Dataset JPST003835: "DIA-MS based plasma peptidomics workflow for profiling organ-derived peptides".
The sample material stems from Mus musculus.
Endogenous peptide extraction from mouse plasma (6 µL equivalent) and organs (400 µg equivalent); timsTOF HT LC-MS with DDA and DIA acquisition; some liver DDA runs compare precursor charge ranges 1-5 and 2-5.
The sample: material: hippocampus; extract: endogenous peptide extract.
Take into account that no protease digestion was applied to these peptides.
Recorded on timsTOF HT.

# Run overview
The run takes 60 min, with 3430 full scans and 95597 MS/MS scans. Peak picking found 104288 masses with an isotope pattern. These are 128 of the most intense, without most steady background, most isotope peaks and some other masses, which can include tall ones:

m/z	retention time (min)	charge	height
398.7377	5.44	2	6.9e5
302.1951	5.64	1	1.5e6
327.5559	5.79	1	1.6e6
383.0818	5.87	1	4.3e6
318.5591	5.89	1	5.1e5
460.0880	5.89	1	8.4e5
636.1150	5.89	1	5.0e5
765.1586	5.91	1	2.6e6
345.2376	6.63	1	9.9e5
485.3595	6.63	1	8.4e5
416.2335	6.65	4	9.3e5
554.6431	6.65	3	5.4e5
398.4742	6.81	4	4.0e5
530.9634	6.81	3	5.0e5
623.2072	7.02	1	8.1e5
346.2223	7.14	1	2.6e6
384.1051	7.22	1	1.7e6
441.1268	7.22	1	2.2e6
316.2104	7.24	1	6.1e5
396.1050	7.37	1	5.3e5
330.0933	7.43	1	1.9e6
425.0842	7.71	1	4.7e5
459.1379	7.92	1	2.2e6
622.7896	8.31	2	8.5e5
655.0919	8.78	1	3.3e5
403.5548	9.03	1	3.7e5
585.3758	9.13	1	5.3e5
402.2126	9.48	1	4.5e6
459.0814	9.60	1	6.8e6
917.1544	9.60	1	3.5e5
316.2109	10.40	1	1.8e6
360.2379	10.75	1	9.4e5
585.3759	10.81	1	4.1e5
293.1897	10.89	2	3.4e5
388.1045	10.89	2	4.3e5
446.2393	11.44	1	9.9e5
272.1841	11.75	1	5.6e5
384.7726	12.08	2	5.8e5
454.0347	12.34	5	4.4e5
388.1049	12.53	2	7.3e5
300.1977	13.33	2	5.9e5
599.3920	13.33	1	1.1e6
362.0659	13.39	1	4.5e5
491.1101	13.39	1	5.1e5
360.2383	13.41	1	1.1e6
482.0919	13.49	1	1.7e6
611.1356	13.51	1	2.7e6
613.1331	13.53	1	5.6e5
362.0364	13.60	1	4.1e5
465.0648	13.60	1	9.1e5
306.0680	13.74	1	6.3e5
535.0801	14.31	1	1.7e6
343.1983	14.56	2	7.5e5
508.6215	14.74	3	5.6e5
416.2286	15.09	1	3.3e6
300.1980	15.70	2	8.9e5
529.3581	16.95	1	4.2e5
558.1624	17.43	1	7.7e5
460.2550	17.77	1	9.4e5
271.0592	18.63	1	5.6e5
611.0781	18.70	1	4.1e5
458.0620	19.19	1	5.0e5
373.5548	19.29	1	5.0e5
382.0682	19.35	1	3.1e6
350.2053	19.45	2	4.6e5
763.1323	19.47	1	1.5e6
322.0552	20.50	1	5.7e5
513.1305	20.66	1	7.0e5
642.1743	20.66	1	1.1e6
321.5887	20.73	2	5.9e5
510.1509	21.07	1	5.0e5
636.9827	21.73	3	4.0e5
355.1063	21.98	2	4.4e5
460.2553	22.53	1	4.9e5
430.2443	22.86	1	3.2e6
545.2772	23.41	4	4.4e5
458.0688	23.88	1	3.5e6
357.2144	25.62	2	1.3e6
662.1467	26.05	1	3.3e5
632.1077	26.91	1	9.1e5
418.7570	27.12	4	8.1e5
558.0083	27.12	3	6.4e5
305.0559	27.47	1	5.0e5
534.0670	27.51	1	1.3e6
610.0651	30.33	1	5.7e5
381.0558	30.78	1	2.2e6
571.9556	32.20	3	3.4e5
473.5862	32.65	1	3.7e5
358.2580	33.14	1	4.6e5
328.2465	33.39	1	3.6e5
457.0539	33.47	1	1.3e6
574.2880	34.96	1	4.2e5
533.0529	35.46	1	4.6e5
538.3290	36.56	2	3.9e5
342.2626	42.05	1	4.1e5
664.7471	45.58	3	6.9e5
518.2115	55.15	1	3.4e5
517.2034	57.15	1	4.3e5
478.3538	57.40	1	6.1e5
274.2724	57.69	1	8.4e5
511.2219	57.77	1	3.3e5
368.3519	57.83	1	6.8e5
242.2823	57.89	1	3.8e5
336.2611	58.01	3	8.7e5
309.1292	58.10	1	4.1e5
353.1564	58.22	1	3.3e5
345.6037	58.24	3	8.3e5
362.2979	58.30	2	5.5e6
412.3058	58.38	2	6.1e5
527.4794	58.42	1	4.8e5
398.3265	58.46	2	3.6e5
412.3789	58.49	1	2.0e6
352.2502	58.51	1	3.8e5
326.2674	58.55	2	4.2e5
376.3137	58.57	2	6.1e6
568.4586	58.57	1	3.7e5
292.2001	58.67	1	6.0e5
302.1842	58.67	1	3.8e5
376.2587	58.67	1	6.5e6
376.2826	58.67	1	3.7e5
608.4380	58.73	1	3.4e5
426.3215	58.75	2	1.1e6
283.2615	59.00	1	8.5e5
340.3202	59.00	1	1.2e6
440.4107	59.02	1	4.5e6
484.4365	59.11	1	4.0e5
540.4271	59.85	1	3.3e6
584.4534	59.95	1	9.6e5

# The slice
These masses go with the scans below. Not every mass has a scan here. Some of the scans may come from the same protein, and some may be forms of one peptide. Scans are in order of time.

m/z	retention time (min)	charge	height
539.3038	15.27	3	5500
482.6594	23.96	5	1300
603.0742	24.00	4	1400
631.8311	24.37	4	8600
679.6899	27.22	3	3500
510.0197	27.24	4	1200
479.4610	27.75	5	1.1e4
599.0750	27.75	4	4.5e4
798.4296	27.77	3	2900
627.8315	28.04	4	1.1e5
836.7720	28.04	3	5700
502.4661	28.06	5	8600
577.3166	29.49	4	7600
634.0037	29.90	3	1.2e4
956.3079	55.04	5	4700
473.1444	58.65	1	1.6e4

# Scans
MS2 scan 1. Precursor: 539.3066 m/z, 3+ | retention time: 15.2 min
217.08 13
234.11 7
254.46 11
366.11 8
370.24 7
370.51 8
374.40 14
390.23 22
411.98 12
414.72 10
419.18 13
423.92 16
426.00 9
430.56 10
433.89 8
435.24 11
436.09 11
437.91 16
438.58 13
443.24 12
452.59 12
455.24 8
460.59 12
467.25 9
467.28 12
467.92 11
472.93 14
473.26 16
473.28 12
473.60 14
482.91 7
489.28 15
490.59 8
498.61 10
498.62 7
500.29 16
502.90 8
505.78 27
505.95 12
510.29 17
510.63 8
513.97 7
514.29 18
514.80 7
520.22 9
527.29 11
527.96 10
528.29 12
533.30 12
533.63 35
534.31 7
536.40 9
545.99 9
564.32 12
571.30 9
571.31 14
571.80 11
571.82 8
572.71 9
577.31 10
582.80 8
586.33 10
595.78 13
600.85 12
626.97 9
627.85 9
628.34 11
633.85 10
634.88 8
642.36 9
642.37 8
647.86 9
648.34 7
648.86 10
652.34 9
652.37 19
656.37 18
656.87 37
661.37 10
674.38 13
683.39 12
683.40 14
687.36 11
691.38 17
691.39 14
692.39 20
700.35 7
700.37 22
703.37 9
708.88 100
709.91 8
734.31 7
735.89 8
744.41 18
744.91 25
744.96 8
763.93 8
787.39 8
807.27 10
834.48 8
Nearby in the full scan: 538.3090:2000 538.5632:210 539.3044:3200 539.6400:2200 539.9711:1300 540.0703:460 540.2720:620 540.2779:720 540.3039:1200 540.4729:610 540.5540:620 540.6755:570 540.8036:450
Matches:
- KAPSGRMSVLKNLQS: 85%
Labelled peaks:
| m/z | ion |
|---|---|
| 217.08 | y(2)-NH3 |
| 234.11 | y(2) |
| 472.93 | y(13)^3+ |
| 473.26 | y(13)^3+ 13C |
| 505.78 | b(10)-NH3^2+ |
| 510.29 | y(9)^2+ |
| 514.29 | b(10)^2+ |
| 533.30 | prec-H2O^3+ |
| 533.63 | prec-NH3^3+ |
| 571.31 | y(5)-H2O |
| 683.39 | b(13)-NH3^2+ |
| 700.37 | y(13)-NH3^2+ |
| 708.88 | y(13)^2+ |
| 735.89 | y(14)-NH3^2+ |
| 744.41 | y(14)^2+ |
| 744.91 | y(14)^2+ 13C |

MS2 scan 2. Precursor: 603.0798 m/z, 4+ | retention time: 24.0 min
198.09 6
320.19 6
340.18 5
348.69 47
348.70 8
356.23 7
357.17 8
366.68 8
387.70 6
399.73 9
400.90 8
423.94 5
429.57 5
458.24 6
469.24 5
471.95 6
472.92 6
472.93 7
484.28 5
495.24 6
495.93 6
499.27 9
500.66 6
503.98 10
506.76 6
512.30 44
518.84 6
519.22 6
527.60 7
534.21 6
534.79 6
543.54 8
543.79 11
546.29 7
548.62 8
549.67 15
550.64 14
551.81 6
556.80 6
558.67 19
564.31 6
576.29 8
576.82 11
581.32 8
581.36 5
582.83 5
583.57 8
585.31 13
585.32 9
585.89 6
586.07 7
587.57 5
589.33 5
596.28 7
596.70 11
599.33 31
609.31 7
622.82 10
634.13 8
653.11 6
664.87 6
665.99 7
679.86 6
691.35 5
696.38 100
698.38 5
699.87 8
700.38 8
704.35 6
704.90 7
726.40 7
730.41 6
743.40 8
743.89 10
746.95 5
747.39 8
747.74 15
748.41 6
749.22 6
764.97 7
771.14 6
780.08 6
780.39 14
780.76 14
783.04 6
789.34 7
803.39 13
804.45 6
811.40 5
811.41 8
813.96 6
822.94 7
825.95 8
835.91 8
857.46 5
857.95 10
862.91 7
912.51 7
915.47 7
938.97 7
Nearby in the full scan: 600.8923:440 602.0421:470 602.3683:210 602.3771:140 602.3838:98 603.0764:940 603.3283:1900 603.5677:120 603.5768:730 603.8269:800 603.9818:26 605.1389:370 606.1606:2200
Matches:
- APSGRM[Oxidation]SVLKNLQSLDPSHRIS: 90%
Labelled peaks:
| m/z | ion |
|---|---|
| 340.18 | y(6)-NH3^2+ |
| 348.69 | y(6)^2+ |
| 356.23 | int(LKN) |
| 458.24 | b(9)^2+ |
| 469.24 | b(5) |
| 495.93 | b(14)^3+ |
| 512.30 | y(4) |
| 581.32 | y(5)-H2O |
| 585.31 | y(21)^4+ |
| 599.33 | y(5) |
| 696.38 | y(6) |
| 699.87 | b(13)^2+ |
| 743.40 | b(14)^2+ |
| 743.89 | b(14)^2+ 13C |
| 747.74 | y(20)^3+ |
| 780.08 | y(21)^3+ |
| 804.45 | y(14)^2+ |
| 811.40 | y(7) |
| 857.46 | b(16)^2+ |
| 915.47 | b(9) |

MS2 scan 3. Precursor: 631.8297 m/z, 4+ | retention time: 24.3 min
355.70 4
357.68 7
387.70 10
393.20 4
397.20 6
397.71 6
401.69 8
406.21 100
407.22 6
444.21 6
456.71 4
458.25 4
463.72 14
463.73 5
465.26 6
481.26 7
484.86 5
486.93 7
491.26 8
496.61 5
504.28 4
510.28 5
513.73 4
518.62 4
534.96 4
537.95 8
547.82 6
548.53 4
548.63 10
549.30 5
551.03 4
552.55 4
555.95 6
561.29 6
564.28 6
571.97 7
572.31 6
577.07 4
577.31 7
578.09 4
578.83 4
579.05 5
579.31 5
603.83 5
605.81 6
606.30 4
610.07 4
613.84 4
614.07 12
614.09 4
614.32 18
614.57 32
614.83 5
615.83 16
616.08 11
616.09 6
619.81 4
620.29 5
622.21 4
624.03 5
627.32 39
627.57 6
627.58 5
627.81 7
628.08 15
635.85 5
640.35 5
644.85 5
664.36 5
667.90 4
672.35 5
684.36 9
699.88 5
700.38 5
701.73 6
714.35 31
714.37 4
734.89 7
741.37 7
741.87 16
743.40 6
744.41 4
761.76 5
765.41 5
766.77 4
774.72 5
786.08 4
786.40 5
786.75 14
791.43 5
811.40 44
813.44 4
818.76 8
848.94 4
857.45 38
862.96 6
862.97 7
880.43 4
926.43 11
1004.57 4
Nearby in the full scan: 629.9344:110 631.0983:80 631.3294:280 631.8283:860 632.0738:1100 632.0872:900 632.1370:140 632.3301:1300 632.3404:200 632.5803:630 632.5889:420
Relative to scan 2, this peptide measures about 115.00 Da heavier. The peaks in common include that scan's b(9)^2+, b(13)^2+, b(14)^2+ and b(16)^2+. Moved by the same mass, divided by the ion's charge: scan 2's y(20)^3+ to 786.08 (y(21)^3+ here), y(21)^4+ to 614.07 (y(22)^4+ here).
Matches:
- APSGRM[Oxidation]SVLKNLQSLDPSHRISD: 98%
Labelled peaks:
| m/z | ion |
|---|---|
| 357.68 | y(6)^2+ |
| 397.20 | y(7)-H2O^2+ |
| 401.69 | b(8)^2+ |
| 406.21 | y(7)^2+ |
| 444.21 | int(QSLD) |
| 458.25 | b(9)^2+ |
| 463.72 | y(8)^2+ |
| 571.97 | b(16)^3+ |
| 579.31 | b(11)^2+ |
| 614.07 | y(22)^4+ |
| 614.32 | y(22)^4+ 13C |
| 614.57 | y(22)^4+ 13C2 |
| 615.83 | prec-CH4SO^4+ |
| 616.08 | prec-CH4SO^4+ 13C |
| 627.32 | y(5) |
| 627.57 | prec-NH3^4+ |
| 627.81 | y(11)^2+ |
| 635.85 | b(12)^2+ |
| 684.36 | y(12)^2+ |
| 699.88 | b(13)^2+ |
| 700.38 | b(13)^2+ 13C |
| 714.35 | y(6) |
| 734.89 | b(14)-NH3^2+ |
| 741.37 | y(13)^2+ |
| 743.40 | b(14)^2+ |
| 786.08 | y(21)^3+ |
| 791.43 | b(15)-NH3^2+ |
| 811.40 | y(7) |
| 848.94 | b(16)-NH3^2+ |
| 857.45 | b(16)^2+ |
| 926.43 | y(8) |

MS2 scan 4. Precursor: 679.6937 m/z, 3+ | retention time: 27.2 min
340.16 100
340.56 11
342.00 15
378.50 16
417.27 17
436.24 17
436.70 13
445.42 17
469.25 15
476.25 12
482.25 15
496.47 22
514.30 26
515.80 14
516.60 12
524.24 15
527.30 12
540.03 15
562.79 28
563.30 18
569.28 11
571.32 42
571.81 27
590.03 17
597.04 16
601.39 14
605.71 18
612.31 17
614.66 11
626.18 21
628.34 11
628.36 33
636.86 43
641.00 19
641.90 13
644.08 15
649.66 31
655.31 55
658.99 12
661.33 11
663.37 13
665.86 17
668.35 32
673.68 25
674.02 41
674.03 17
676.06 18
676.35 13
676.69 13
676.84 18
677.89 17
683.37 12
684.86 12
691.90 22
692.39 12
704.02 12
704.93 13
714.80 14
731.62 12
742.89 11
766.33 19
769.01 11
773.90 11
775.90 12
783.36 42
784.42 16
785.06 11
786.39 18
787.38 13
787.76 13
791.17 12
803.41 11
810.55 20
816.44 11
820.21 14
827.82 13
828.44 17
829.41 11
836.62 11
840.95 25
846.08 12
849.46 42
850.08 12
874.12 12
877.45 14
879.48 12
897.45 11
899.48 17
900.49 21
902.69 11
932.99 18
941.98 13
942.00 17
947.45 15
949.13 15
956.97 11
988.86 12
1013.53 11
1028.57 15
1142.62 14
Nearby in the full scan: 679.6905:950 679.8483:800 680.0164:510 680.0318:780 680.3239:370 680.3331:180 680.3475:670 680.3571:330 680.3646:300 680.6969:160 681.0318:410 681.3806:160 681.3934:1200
Matches:
- APSGRMSVLKNLQSLDPSH: 90%
Labelled peaks:
| m/z | ion |
|---|---|
| 340.16 | y(3) |
| 469.25 | b(5) |
| 514.30 | b(10)^2+ |
| 562.79 | b(11)-NH3^2+ |
| 571.32 | b(11)^2+ |
| 655.31 | y(6) |
| 673.68 | prec-H2O^3+ |
| 674.02 | prec-NH3^3+ |
| 683.37 | b(13)-NH3^2+ |
| 766.33 | y(7)-NH3 |
| 775.90 | y(14)-H2O^2+ |
| 783.36 | y(7) |
| 786.39 | b(8) |
| 840.95 | b(16)-NH3^2+ |
| 849.46 | b(16)^2+ |
| 899.48 | b(9) |
| 932.99 | b(18)-NH3^2+ |

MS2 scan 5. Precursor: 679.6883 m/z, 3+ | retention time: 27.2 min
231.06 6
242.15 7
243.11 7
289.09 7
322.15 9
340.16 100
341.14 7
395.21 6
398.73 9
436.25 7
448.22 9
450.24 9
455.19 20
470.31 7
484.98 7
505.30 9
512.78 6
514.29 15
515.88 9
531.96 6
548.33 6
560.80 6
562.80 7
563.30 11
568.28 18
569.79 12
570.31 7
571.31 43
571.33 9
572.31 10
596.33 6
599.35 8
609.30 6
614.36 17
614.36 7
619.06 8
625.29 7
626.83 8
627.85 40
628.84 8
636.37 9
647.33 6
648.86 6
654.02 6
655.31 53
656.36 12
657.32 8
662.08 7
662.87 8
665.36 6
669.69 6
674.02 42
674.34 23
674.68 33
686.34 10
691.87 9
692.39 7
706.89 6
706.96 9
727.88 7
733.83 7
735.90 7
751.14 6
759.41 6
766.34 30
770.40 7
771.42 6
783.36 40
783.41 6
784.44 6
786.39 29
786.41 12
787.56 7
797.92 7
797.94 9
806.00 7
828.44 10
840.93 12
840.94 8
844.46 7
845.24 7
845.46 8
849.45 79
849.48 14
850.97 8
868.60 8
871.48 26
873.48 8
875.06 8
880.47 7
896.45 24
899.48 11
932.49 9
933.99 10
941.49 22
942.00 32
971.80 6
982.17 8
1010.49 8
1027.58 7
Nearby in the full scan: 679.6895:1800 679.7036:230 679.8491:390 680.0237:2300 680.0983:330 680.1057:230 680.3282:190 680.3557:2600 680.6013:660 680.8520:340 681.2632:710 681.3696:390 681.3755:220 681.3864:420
Same precursor as scan 4 and at about the same time. The peaks in common include scan 4's b(8), b(9), b(10)^2+, b(11)^2+, b(16)^2+, y(3), y(6) and y(7).
Matches:
- APSGRMSVLKNLQSLDPSH: 99%
Labelled peaks:
| m/z | ion |
|---|---|
| 242.15 | int(LQ) |
| 243.11 | y(2) |
| 322.15 | y(3)-H2O |
| 340.16 | y(3) |
| 450.24 | b(9)^2+ |
| 455.19 | y(4) |
| 514.29 | b(10)^2+ |
| 560.80 | y(10)-H2O^2+ |
| 562.80 | b(11)-NH3^2+ |
| 568.28 | y(5) |
| 569.79 | y(10)^2+ |
| 571.31 | b(11)^2+ |
| 627.85 | b(12)^2+ |
| 655.31 | y(6) |
| 674.02 | prec-NH3^3+ |
| 691.87 | b(13)^2+ |
| 766.34 | y(7)-NH3 |
| 783.36 | y(7) |
| 783.41 | b(15)-NH3^2+ |
| 786.39 | b(8) |
| 840.94 | b(16)-NH3^2+ |
| 849.45 | b(16)^2+ |
| 871.48 | a(9) |
| 896.45 | y(8) |
| 899.48 | b(9) |
| 932.49 | b(18)-H2O^2+ |
| 941.49 | b(18)^2+ |
| 942.00 | b(18)^2+ 13C |
| 1010.49 | y(9) |
| 1027.58 | b(10) |

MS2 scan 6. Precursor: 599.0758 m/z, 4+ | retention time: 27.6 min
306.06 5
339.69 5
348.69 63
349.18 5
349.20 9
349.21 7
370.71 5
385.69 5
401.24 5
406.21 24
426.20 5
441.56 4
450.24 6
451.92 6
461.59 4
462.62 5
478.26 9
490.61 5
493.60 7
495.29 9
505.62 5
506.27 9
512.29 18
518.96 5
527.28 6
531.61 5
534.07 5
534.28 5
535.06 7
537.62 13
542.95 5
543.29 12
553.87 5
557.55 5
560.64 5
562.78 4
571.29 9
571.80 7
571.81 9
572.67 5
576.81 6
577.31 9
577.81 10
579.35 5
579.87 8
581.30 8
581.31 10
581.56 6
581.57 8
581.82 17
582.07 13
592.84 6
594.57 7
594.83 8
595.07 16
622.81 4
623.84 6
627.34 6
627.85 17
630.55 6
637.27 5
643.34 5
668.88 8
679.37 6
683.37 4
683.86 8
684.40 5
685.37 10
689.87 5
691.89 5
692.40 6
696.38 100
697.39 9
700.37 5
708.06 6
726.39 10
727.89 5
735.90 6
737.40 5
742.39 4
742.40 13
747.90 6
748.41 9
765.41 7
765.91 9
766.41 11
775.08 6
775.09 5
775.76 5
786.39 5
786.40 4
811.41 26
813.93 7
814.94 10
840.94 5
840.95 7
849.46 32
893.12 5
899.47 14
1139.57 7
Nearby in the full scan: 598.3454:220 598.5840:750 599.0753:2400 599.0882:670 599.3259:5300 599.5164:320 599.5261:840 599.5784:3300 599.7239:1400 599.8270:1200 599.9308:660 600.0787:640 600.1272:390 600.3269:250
Compared with scan 2, the neutral mass is about 16.02 Da lighter. Shared peaks include that scan's y(4), y(6), y(6)^2+ and y(7). Shifted by that mass, divided by the ion's charge: scan 2's b(9) to 899.47, b(9)^2+ to 450.24, b(14)^3+ to 490.61, b(16)^2+ to 849.46, y(20)^3+ to 742.40.
Matches:
- APSGRMSVLKNLQSLDPSHRIS: 90%
Labelled peaks:
| m/z | ion |
|---|---|
| 339.69 | y(6)-H2O^2+ |
| 348.69 | y(6)^2+ |
| 406.21 | y(7)^2+ |
| 450.24 | b(9)^2+ |
| 461.59 | b(13)^3+ |
| 490.61 | b(14)^3+ |
| 506.27 | y(9)^2+ |
| 512.29 | y(4) |
| 581.31 | y(5)-H2O |
| 594.57 | prec-H2O^4+ |
| 594.83 | prec-NH3^4+ |
| 595.07 | prec-NH3^4+ 13C |
| 627.85 | b(12)^2+ |
| 683.37 | b(13)-NH3^2+ |
| 683.86 | y(12)^2+ |
| 691.89 | b(13)^2+ |
| 696.38 | y(6) |
| 726.39 | b(14)-H2O^2+ |
| 742.40 | y(20)^3+ |
| 747.90 | y(13)^2+ |
| 786.40 | b(8) |
| 811.41 | y(7) |
| 840.94 | b(16)-NH3^2+ |
| 849.46 | b(16)^2+ |
| 899.47 | b(9) |
| 1139.57 | y(10) |

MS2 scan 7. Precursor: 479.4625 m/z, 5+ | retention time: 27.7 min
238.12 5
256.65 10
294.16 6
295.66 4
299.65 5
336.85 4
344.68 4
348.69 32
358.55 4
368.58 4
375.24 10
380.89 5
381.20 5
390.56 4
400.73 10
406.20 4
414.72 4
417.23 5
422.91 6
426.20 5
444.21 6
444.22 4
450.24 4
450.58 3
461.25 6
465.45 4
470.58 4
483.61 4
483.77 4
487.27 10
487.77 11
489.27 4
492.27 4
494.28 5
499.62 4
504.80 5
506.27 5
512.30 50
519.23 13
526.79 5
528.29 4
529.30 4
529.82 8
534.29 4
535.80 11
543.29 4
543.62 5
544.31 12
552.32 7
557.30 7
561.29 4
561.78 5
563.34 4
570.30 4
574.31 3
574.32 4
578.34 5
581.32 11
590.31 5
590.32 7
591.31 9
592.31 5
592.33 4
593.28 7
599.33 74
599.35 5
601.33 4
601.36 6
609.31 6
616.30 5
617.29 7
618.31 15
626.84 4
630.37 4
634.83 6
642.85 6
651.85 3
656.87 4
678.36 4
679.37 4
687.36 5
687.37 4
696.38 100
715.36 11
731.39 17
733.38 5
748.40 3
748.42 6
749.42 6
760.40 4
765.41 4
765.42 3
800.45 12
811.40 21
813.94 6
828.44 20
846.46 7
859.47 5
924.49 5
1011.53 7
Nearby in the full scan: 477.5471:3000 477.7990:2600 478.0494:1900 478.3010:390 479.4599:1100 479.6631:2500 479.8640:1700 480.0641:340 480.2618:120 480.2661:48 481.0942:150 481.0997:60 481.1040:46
Same neutral mass as scan 6, at another charge and at about the same time. Shared peaks include that scan's b(9)^2+, y(4), y(6), y(6)^2+, y(7), y(7)^2+ and y(9)^2+.
Matches:
- APSGRMSVLKNLQSLDPSHRIS: 90%
Labelled peaks:
| m/z | ion |
|---|---|
| 238.12 | b(3)-H2O |
| 256.65 | y(4)^2+ |
| 348.69 | y(6)^2+ |
| 375.24 | y(3) |
| 406.20 | y(7)^2+ |
| 450.24 | b(9)^2+ |
| 494.28 | y(4)-H2O |
| 506.27 | y(9)^2+ |
| 512.30 | y(4) |
| 561.29 | y(10)-H2O^2+ |
| 561.78 | y(10)-NH3^2+ |
| 570.30 | y(10)^2+ |
| 581.32 | y(5)-H2O |
| 599.33 | y(5) |
| 626.84 | y(11)^2+ |
| 696.38 | y(6) |
| 811.40 | y(7) |
| 924.49 | y(8) |
| 1011.53 | y(9) |

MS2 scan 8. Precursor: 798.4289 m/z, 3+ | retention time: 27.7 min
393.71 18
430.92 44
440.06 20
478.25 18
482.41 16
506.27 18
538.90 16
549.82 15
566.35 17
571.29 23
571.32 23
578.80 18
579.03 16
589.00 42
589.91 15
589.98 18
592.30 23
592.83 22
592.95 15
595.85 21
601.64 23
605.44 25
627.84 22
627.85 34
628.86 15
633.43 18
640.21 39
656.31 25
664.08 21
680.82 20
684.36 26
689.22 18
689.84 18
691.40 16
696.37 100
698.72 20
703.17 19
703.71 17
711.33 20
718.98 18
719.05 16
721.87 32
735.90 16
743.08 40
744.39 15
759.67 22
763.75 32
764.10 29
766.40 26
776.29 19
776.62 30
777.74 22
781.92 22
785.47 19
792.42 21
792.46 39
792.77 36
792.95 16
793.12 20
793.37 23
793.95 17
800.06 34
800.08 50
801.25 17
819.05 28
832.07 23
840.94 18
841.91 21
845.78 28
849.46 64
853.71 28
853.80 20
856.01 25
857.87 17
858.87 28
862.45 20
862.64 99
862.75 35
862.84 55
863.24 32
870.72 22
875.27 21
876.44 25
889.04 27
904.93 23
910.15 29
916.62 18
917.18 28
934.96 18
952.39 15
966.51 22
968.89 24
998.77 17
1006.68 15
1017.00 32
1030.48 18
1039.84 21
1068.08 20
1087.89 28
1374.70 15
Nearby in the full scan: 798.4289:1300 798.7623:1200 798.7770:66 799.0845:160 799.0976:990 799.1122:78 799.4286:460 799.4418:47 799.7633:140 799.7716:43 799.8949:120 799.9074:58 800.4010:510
Same neutral mass as scan 6, at another charge and at about the same time. The peaks in common include scan 6's b(12)^2+, b(16)^2+, y(6) and y(9)^2+.
Matches:
- APSGRMSVLKNLQSLDPSHRIS: 60%
Labelled peaks:
| m/z | ion |
|---|---|
| 393.71 | b(8)^2+ |
| 506.27 | y(9)^2+ |
| 571.32 | b(11)^2+ |
| 627.85 | b(12)^2+ |
| 696.37 | y(6) |
| 792.42 | prec-H2O^3+ |
| 840.94 | b(16)-NH3^2+ |
| 849.46 | b(16)^2+ |

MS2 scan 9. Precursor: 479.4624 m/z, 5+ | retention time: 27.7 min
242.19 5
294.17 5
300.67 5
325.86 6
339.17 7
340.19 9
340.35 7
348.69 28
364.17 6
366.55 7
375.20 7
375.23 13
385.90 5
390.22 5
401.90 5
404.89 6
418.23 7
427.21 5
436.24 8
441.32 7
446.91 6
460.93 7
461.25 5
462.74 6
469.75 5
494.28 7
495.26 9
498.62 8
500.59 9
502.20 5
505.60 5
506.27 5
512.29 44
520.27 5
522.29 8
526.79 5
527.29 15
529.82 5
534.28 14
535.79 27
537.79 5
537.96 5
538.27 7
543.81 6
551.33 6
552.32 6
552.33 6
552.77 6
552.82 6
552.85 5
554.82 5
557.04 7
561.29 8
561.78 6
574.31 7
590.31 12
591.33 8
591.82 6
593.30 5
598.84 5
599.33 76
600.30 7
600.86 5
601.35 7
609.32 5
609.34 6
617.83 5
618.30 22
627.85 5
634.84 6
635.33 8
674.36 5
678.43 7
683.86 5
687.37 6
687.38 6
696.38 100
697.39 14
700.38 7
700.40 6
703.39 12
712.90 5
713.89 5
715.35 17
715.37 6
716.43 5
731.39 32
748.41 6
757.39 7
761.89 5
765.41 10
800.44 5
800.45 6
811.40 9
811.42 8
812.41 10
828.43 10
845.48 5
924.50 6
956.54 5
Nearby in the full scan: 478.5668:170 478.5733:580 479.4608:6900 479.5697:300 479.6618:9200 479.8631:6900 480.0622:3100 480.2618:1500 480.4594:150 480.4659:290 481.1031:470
The same precursor as scan 7 and at about the same time. The peaks in common include scan 7's y(3), y(4), y(5), y(6), y(6)^2+, y(7), y(8) and y(9)^2+.
Matches:
- APSGRMSVLKNLQSLDPSHRIS: 99%
Labelled peaks:
| m/z | ion |
|---|---|
| 348.69 | y(6)^2+ |
| 375.23 | y(3) |
| 418.23 | y(11)^3+ |
| 462.74 | y(8)^2+ |
| 494.28 | y(4)-H2O |
| 506.27 | y(9)^2+ |
| 512.29 | y(4) |
| 561.29 | y(10)-H2O^2+ |
| 561.78 | y(10)-NH3^2+ |
| 599.33 | y(5) |
| 600.30 | b(6) |
| 617.83 | y(11)-H2O^2+ |
| 627.85 | b(12)^2+ |
| 683.86 | y(12)^2+ |
| 696.38 | y(6) |
| 811.40 | y(7) |
| 845.48 | y(15)-NH3^2+ |
| 924.50 | y(8) |

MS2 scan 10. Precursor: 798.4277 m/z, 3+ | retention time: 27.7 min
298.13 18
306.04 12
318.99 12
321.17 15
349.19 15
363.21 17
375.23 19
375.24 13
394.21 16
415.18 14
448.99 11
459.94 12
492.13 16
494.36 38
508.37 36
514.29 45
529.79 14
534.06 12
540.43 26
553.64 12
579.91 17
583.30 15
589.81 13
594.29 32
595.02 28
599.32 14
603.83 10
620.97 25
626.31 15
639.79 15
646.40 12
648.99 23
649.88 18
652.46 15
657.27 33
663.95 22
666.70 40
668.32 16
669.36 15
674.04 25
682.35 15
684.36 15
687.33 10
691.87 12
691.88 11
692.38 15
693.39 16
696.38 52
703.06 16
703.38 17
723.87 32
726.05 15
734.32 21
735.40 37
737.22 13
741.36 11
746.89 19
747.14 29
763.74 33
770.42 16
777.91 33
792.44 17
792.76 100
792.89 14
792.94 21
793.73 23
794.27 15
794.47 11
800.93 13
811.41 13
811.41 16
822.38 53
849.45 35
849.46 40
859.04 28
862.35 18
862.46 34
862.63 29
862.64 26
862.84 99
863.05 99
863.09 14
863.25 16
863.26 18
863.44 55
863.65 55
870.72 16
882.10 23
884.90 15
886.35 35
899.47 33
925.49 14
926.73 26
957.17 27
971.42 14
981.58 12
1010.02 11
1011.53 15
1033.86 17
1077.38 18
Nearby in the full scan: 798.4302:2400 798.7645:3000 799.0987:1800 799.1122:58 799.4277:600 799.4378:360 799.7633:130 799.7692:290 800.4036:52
The same neutral mass as scan 6, in a different charge state and at about the same time. The peaks in common include that scan's b(9), b(13)^2+, b(16)^2+, y(6) and y(7).
Matches:
- APSGRMSVLKNLQSLDPSHRIS: 90%
Labelled peaks:
| m/z | ion |
|---|---|
| 375.23 | y(3) |
| 514.29 | b(10)^2+ |
| 599.32 | y(5) |
| 687.33 | b(7) |
| 691.88 | b(13)^2+ |
| 692.38 | b(13)^2+ 13C |
| 696.38 | y(6) |
| 735.40 | b(14)^2+ |
| 792.44 | prec-H2O^3+ |
| 792.76 | prec-NH3^3+ |
| 811.41 | y(7) |
| 849.45 | b(16)^2+ |
| 899.47 | b(9) |
| 1010.02 | b(19)^2+ |
| 1011.53 | y(9) |

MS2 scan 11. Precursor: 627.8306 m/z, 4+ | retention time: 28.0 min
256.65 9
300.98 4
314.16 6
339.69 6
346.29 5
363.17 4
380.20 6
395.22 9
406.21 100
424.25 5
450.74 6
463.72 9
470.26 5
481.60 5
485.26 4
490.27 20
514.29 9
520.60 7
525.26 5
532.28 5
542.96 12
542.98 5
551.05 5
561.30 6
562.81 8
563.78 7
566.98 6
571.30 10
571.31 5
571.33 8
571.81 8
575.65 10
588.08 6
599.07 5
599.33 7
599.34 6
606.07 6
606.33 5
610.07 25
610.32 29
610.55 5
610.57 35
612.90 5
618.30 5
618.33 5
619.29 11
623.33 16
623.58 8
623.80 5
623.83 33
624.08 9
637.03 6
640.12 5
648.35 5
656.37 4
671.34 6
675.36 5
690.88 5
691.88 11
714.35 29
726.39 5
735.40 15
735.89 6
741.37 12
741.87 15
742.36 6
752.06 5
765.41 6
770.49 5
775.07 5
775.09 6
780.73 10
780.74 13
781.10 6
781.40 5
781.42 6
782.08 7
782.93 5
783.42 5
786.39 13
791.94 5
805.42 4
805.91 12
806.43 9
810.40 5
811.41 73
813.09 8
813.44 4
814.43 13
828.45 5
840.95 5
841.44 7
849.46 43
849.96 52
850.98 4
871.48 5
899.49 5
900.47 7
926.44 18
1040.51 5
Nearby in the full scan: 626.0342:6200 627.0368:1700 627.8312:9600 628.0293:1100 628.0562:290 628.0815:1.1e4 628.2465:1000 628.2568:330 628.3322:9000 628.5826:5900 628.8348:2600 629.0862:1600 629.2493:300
Relative to scan 3, the neutral mass is about 16.00 Da lighter. Recurring here: scan 3's y(6), y(7), y(7)^2+, y(8), y(8)^2+ and y(13)^2+. Shifted by that mass, divided by the ion's charge: that scan's b(11)^2+ to 571.31, b(13)^2+ to 691.88, b(14)^2+ to 735.40, b(16)^2+ to 849.46, y(21)^3+ to 780.74.
Matches:
- APSGRMSVLKNLQSLDPSHRISD: 99%
Labelled peaks:
| m/z | ion |
|---|---|
| 314.16 | y(5)^2+ |
| 406.21 | y(7)^2+ |
| 463.72 | y(8)^2+ |
| 490.27 | y(4) |
| 514.29 | b(10)^2+ |
| 563.78 | y(10)^2+ |
| 571.31 | b(11)^2+ |
| 610.07 | y(22)^4+ |
| 610.32 | y(22)^4+ 13C |
| 610.57 | y(22)^4+ 13C2 |
| 619.29 | y(11)-NH3^2+ |
| 623.33 | prec-H2O^4+ |
| 623.58 | prec-NH3^4+ |
| 691.88 | b(13)^2+ |
| 714.35 | y(6) |
| 726.39 | b(14)-H2O^2+ |
| 735.40 | b(14)^2+ |
| 741.37 | y(13)^2+ |
| 741.87 | y(13)^2+ 13C |
| 780.74 | y(21)^3+ |
| 782.93 | b(15)-H2O^2+ |
| 783.42 | b(15)-NH3^2+ |
| 786.39 | b(8) |
| 791.94 | b(15)^2+ |
| 805.42 | y(14)^2+ |
| 811.41 | y(7) |
| 813.09 | y(22)^3+ |
| 840.95 | b(16)-NH3^2+ |
| 849.46 | b(16)^2+ |
| 849.96 | b(16)^2+ 13C |
| 871.48 | a(9) |
| 899.49 | b(9) |
| 926.44 | y(8) |

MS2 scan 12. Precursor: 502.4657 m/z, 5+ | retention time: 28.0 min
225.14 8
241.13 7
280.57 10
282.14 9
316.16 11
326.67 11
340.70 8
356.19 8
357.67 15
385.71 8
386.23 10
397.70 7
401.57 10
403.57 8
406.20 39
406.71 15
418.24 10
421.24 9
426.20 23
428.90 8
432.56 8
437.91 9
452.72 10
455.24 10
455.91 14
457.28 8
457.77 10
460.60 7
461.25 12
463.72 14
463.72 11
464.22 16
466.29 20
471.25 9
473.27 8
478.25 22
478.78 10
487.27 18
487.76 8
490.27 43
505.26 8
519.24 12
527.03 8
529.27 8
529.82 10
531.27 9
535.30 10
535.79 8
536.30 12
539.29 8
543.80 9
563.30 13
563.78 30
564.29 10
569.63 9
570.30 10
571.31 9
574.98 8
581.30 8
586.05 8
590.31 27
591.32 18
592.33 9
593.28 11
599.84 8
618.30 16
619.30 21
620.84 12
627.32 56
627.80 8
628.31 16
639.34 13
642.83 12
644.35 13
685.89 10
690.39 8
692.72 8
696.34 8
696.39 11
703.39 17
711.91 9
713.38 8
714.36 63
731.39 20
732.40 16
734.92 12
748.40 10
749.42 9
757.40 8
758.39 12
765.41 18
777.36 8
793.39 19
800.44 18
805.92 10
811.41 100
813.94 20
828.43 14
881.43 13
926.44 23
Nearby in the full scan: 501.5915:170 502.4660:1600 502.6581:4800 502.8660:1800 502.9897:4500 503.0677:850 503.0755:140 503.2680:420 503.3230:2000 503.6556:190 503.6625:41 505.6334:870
The same neutral mass as scan 11, in a different charge state and at about the same time. Recurring here: scan 11's b(11)^2+, y(4), y(6), y(7), y(7)^2+, y(8), y(8)^2+ and y(10)^2+.
Matches:
- APSGRMSVLKNLQSLDPSHRISD: 90%
Labelled peaks:
| m/z | ion |
|---|---|
| 316.16 | y(3)-H2O |
| 356.19 | int(NLQ) |
| 357.67 | y(6)^2+ |
| 406.20 | y(7)^2+ |
| 463.72 | y(8)^2+ |
| 478.25 | int(PSHR) |
| 490.27 | y(4) |
| 563.78 | y(10)^2+ |
| 571.31 | b(11)^2+ |
| 574.98 | y(15)^3+ |
| 619.30 | y(11)-NH3^2+ |
| 627.32 | y(5) |
| 627.80 | y(11)^2+ |
| 696.34 | y(6)-H2O |
| 714.36 | y(6) |
| 793.39 | y(7)-H2O |
| 811.41 | y(7) |
| 926.44 | y(8) |

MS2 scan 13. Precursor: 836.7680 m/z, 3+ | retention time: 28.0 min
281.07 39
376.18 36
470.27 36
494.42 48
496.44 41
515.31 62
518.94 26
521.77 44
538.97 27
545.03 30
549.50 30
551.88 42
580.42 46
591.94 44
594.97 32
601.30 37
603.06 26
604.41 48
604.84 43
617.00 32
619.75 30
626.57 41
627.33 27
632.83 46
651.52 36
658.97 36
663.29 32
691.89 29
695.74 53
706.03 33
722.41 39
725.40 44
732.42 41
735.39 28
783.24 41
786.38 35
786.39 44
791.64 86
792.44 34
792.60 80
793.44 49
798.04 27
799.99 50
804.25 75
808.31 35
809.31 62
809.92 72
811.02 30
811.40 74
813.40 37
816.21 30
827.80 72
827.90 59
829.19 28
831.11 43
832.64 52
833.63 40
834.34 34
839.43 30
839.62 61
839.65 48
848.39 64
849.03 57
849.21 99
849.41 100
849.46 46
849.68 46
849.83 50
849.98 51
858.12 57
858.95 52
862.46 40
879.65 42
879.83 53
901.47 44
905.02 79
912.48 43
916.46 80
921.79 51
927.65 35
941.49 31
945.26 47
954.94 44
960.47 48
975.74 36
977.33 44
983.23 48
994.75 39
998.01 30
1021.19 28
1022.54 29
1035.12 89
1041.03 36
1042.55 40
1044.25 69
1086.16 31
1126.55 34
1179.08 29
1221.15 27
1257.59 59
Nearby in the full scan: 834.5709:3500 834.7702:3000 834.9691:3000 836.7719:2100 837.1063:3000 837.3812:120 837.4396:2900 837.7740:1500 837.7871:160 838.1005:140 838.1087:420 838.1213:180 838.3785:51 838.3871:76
The same neutral mass as scan 11, in a different charge state and at about the same time. The peaks in common include scan 11's b(8), b(13)^2+, b(14)^2+, b(16)^2+ and y(7).
Matches:
- APSGRMSVLKNLQSLDPSHRISD: 60%
Labelled peaks:
| m/z | ion |
|---|---|
| 627.33 | y(5) |
| 691.89 | b(13)^2+ |
| 735.39 | b(14)^2+ |
| 786.39 | b(8) |
| 811.40 | y(7) |
| 831.11 | prec-NH3^3+ |
| 849.46 | b(16)^2+ |
| 941.49 | b(18)^2+ |
| 1126.55 | y(10) |

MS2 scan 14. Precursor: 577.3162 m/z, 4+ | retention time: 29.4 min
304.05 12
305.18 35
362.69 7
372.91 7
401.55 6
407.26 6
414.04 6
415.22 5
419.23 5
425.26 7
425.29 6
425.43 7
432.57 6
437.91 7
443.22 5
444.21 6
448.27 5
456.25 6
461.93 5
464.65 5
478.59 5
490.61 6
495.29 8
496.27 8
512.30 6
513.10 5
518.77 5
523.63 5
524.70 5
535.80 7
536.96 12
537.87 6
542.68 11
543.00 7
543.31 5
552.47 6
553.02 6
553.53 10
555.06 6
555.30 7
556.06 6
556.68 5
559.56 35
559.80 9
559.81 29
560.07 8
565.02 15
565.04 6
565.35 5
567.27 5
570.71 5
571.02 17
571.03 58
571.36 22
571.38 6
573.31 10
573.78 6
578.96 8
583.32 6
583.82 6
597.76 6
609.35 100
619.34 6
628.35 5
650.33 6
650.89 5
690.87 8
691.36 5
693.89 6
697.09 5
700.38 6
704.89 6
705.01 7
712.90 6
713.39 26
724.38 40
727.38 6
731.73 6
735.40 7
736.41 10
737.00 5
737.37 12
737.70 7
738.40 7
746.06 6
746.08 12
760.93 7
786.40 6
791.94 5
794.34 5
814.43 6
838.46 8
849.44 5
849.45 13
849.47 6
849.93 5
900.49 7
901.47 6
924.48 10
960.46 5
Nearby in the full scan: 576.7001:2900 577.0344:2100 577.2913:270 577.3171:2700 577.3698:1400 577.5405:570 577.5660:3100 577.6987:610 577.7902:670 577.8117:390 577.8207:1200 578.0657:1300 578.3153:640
Relative to scan 10, the neutral mass is about 87.03 Da lighter. Recurring here: that scan's b(14)^2+ and b(16)^2+. Shifted by that mass: that scan's y(5) to 512.30 (y(4) here), y(6) to 609.35 (y(5) here), y(7) to 724.38 (y(6) here).
Matches:
- APSGRMSVLKNLQSLDPSHRI: 90%
Labelled peaks:
| m/z | ion |
|---|---|
| 305.18 | y(5)^2+ |
| 362.69 | y(6)^2+ |
| 419.23 | y(7)^2+ |
| 425.26 | y(3) |
| 443.22 | int(NLQS) |
| 444.21 | int(QSLD) |
| 490.61 | b(14)^3+ |
| 512.30 | y(4) |
| 559.56 | y(20)^4+ |
| 559.81 | y(20)^4+ 13C |
| 583.32 | y(10)^2+ |
| 583.82 | y(10)^2+ 13C |
| 609.35 | y(5) |
| 619.34 | b(12)-NH3^2+ |
| 713.39 | y(19)^3+ |
| 724.38 | y(6) |
| 735.40 | b(14)^2+ |
| 760.93 | y(13)^2+ |
| 786.40 | b(8) |
| 791.94 | b(15)^2+ |
| 849.45 | b(16)^2+ |
| 924.48 | y(8) |

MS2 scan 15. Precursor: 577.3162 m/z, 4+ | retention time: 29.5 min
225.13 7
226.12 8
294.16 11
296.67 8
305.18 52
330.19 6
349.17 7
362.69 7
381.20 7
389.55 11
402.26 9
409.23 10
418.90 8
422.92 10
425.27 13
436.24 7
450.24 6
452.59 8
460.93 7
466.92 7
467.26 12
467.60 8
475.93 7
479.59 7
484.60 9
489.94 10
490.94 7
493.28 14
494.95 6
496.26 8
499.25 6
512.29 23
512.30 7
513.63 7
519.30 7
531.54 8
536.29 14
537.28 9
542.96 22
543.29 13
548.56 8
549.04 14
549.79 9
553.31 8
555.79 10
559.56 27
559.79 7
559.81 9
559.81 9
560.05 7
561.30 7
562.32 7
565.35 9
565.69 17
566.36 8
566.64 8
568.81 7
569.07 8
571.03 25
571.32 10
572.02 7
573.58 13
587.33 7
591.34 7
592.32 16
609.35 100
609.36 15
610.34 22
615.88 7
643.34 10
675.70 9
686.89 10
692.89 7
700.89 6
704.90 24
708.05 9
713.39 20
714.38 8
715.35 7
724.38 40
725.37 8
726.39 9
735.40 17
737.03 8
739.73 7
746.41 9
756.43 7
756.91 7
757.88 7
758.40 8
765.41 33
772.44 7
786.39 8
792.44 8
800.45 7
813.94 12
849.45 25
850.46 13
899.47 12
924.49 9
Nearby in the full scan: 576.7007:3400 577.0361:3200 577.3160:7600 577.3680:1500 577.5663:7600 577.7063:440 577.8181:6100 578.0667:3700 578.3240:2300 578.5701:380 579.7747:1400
Same precursor as scan 14 and at about the same time. The peaks in common include that scan's y(4), y(5), y(5)^2+, y(6), y(6)^2+, y(8), y(19)^3+ and y(20)^4+.
Matches:
- APSGRMSVLKNLQSLDPSHRI: 99%
Labelled peaks:
| m/z | ion |
|---|---|
| 226.12 | b(5)-H2O^2+ |
| 296.67 | y(5)-NH3^2+ |
| 305.18 | y(5)^2+ |
| 362.69 | y(6)^2+ |
| 381.20 | b(11)^3+ |
| 418.90 | b(12)^3+ |
| 425.27 | y(3) |
| 450.24 | b(9)^2+ |
| 512.29 | y(4) |
| 559.56 | y(20)^4+ |
| 559.81 | y(20)^4+ 13C |
| 559.81 | y(20)^4+ 13C |
| 560.05 | y(20)^4+ 13C2 |
| 562.32 | b(11)-H2O^2+ |
| 566.64 | b(16)^3+ |
| 571.32 | b(11)^2+ |
| 591.34 | y(5)-H2O |
| 592.32 | y(5)-NH3 |
| 609.35 | y(5) |
| 713.39 | y(19)^3+ |
| 724.38 | y(6) |
| 726.39 | b(14)-H2O^2+ |
| 735.40 | b(14)^2+ |
| 786.39 | b(8) |
| 849.45 | b(16)^2+ |
| 899.47 | b(9) |
| 924.49 | y(8) |

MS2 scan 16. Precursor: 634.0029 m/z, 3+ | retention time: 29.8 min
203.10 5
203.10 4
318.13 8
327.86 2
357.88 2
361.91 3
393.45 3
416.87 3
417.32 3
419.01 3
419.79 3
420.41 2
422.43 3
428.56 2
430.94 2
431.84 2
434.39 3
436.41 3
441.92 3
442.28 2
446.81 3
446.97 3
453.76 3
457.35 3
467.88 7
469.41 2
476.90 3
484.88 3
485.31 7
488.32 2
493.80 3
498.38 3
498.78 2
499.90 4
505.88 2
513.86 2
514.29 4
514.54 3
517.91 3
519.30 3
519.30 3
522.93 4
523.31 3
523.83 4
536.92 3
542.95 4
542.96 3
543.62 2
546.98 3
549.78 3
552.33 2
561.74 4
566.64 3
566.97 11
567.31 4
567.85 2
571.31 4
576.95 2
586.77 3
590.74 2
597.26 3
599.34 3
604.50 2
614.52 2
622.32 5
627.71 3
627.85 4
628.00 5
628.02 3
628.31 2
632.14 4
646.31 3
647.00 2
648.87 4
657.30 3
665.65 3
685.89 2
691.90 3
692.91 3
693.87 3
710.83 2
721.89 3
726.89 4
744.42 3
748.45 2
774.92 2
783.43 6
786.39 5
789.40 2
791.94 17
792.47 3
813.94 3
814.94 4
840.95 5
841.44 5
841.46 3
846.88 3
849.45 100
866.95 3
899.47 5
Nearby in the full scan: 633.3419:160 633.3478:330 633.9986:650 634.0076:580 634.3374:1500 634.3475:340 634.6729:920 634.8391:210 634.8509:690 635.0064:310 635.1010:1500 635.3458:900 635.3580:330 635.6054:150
Relative to scan 5, this peptide measures about 137.06 Da lighter. Shared peaks include scan 5's b(8), b(9), b(10)^2+, b(11)^2+, b(12)^2+ and b(16)^2+. Shifted by that mass: scan 5's y(3) to 203.10 (y(2) here), y(4) to 318.13 (y(3) here), y(7) to 646.31 (y(6) here).
Matches:
- APSGRMSVLKNLQSLDPS: 90%
Labelled peaks:
| m/z | ion |
|---|---|
| 203.10 | y(2) |
| 318.13 | y(3) |
| 514.29 | b(10)^2+ |
| 571.31 | b(11)^2+ |
| 627.85 | b(12)^2+ |
| 628.00 | prec-H2O^3+ |
| 646.31 | y(6) |
| 726.89 | b(14)-NH3^2+ |
| 783.43 | b(15)-NH3^2+ |
| 786.39 | b(8) |
| 791.94 | b(15)^2+ |
| 813.94 | y(15)-H2O^2+ |
| 840.95 | b(16)-NH3^2+ |
| 841.44 | b(16)-NH3^2+ 13C |
| 849.45 | b(16)^2+ |
| 899.47 | b(9) |

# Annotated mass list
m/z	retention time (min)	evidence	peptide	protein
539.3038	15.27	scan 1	KAPSGRMSVLKNLQS	Cck
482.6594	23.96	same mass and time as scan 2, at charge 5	APSGRM[Oxidation]SVLKNLQSLDPSHRIS	Cck
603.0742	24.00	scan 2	APSGRM[Oxidation]SVLKNLQSLDPSHRIS	Cck
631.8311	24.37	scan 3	APSGRM[Oxidation]SVLKNLQSLDPSHRISD	Cck
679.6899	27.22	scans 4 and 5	APSGRMSVLKNLQSLDPSH	Cck
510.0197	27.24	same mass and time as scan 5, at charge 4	APSGRMSVLKNLQSLDPSH	Cck
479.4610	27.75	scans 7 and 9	APSGRMSVLKNLQSLDPSHRIS	Cck
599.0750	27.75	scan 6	APSGRMSVLKNLQSLDPSHRIS	Cck
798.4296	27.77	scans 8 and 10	APSGRMSVLKNLQSLDPSHRIS	Cck
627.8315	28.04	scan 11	APSGRMSVLKNLQSLDPSHRISD	Cck
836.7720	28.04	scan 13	APSGRMSVLKNLQSLDPSHRISD (uncertain)	Cck, if the peptide is right
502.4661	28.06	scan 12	APSGRMSVLKNLQSLDPSHRISD	Cck
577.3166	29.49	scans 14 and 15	APSGRMSVLKNLQSLDPSHRI	Cck
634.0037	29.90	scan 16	APSGRMSVLKNLQSLDPS	Cck
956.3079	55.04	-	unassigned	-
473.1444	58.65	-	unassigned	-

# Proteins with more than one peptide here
- Scans 1, 2, 3, 4, 5, 6, 7, 9, 10, 11, 12, 14, 15 and 16: 6 peptides of Cholecystokinin (Cck, P09240). These scans cover residues 71-94 of its 115 residues. Scans 8 and 13 may belong here too.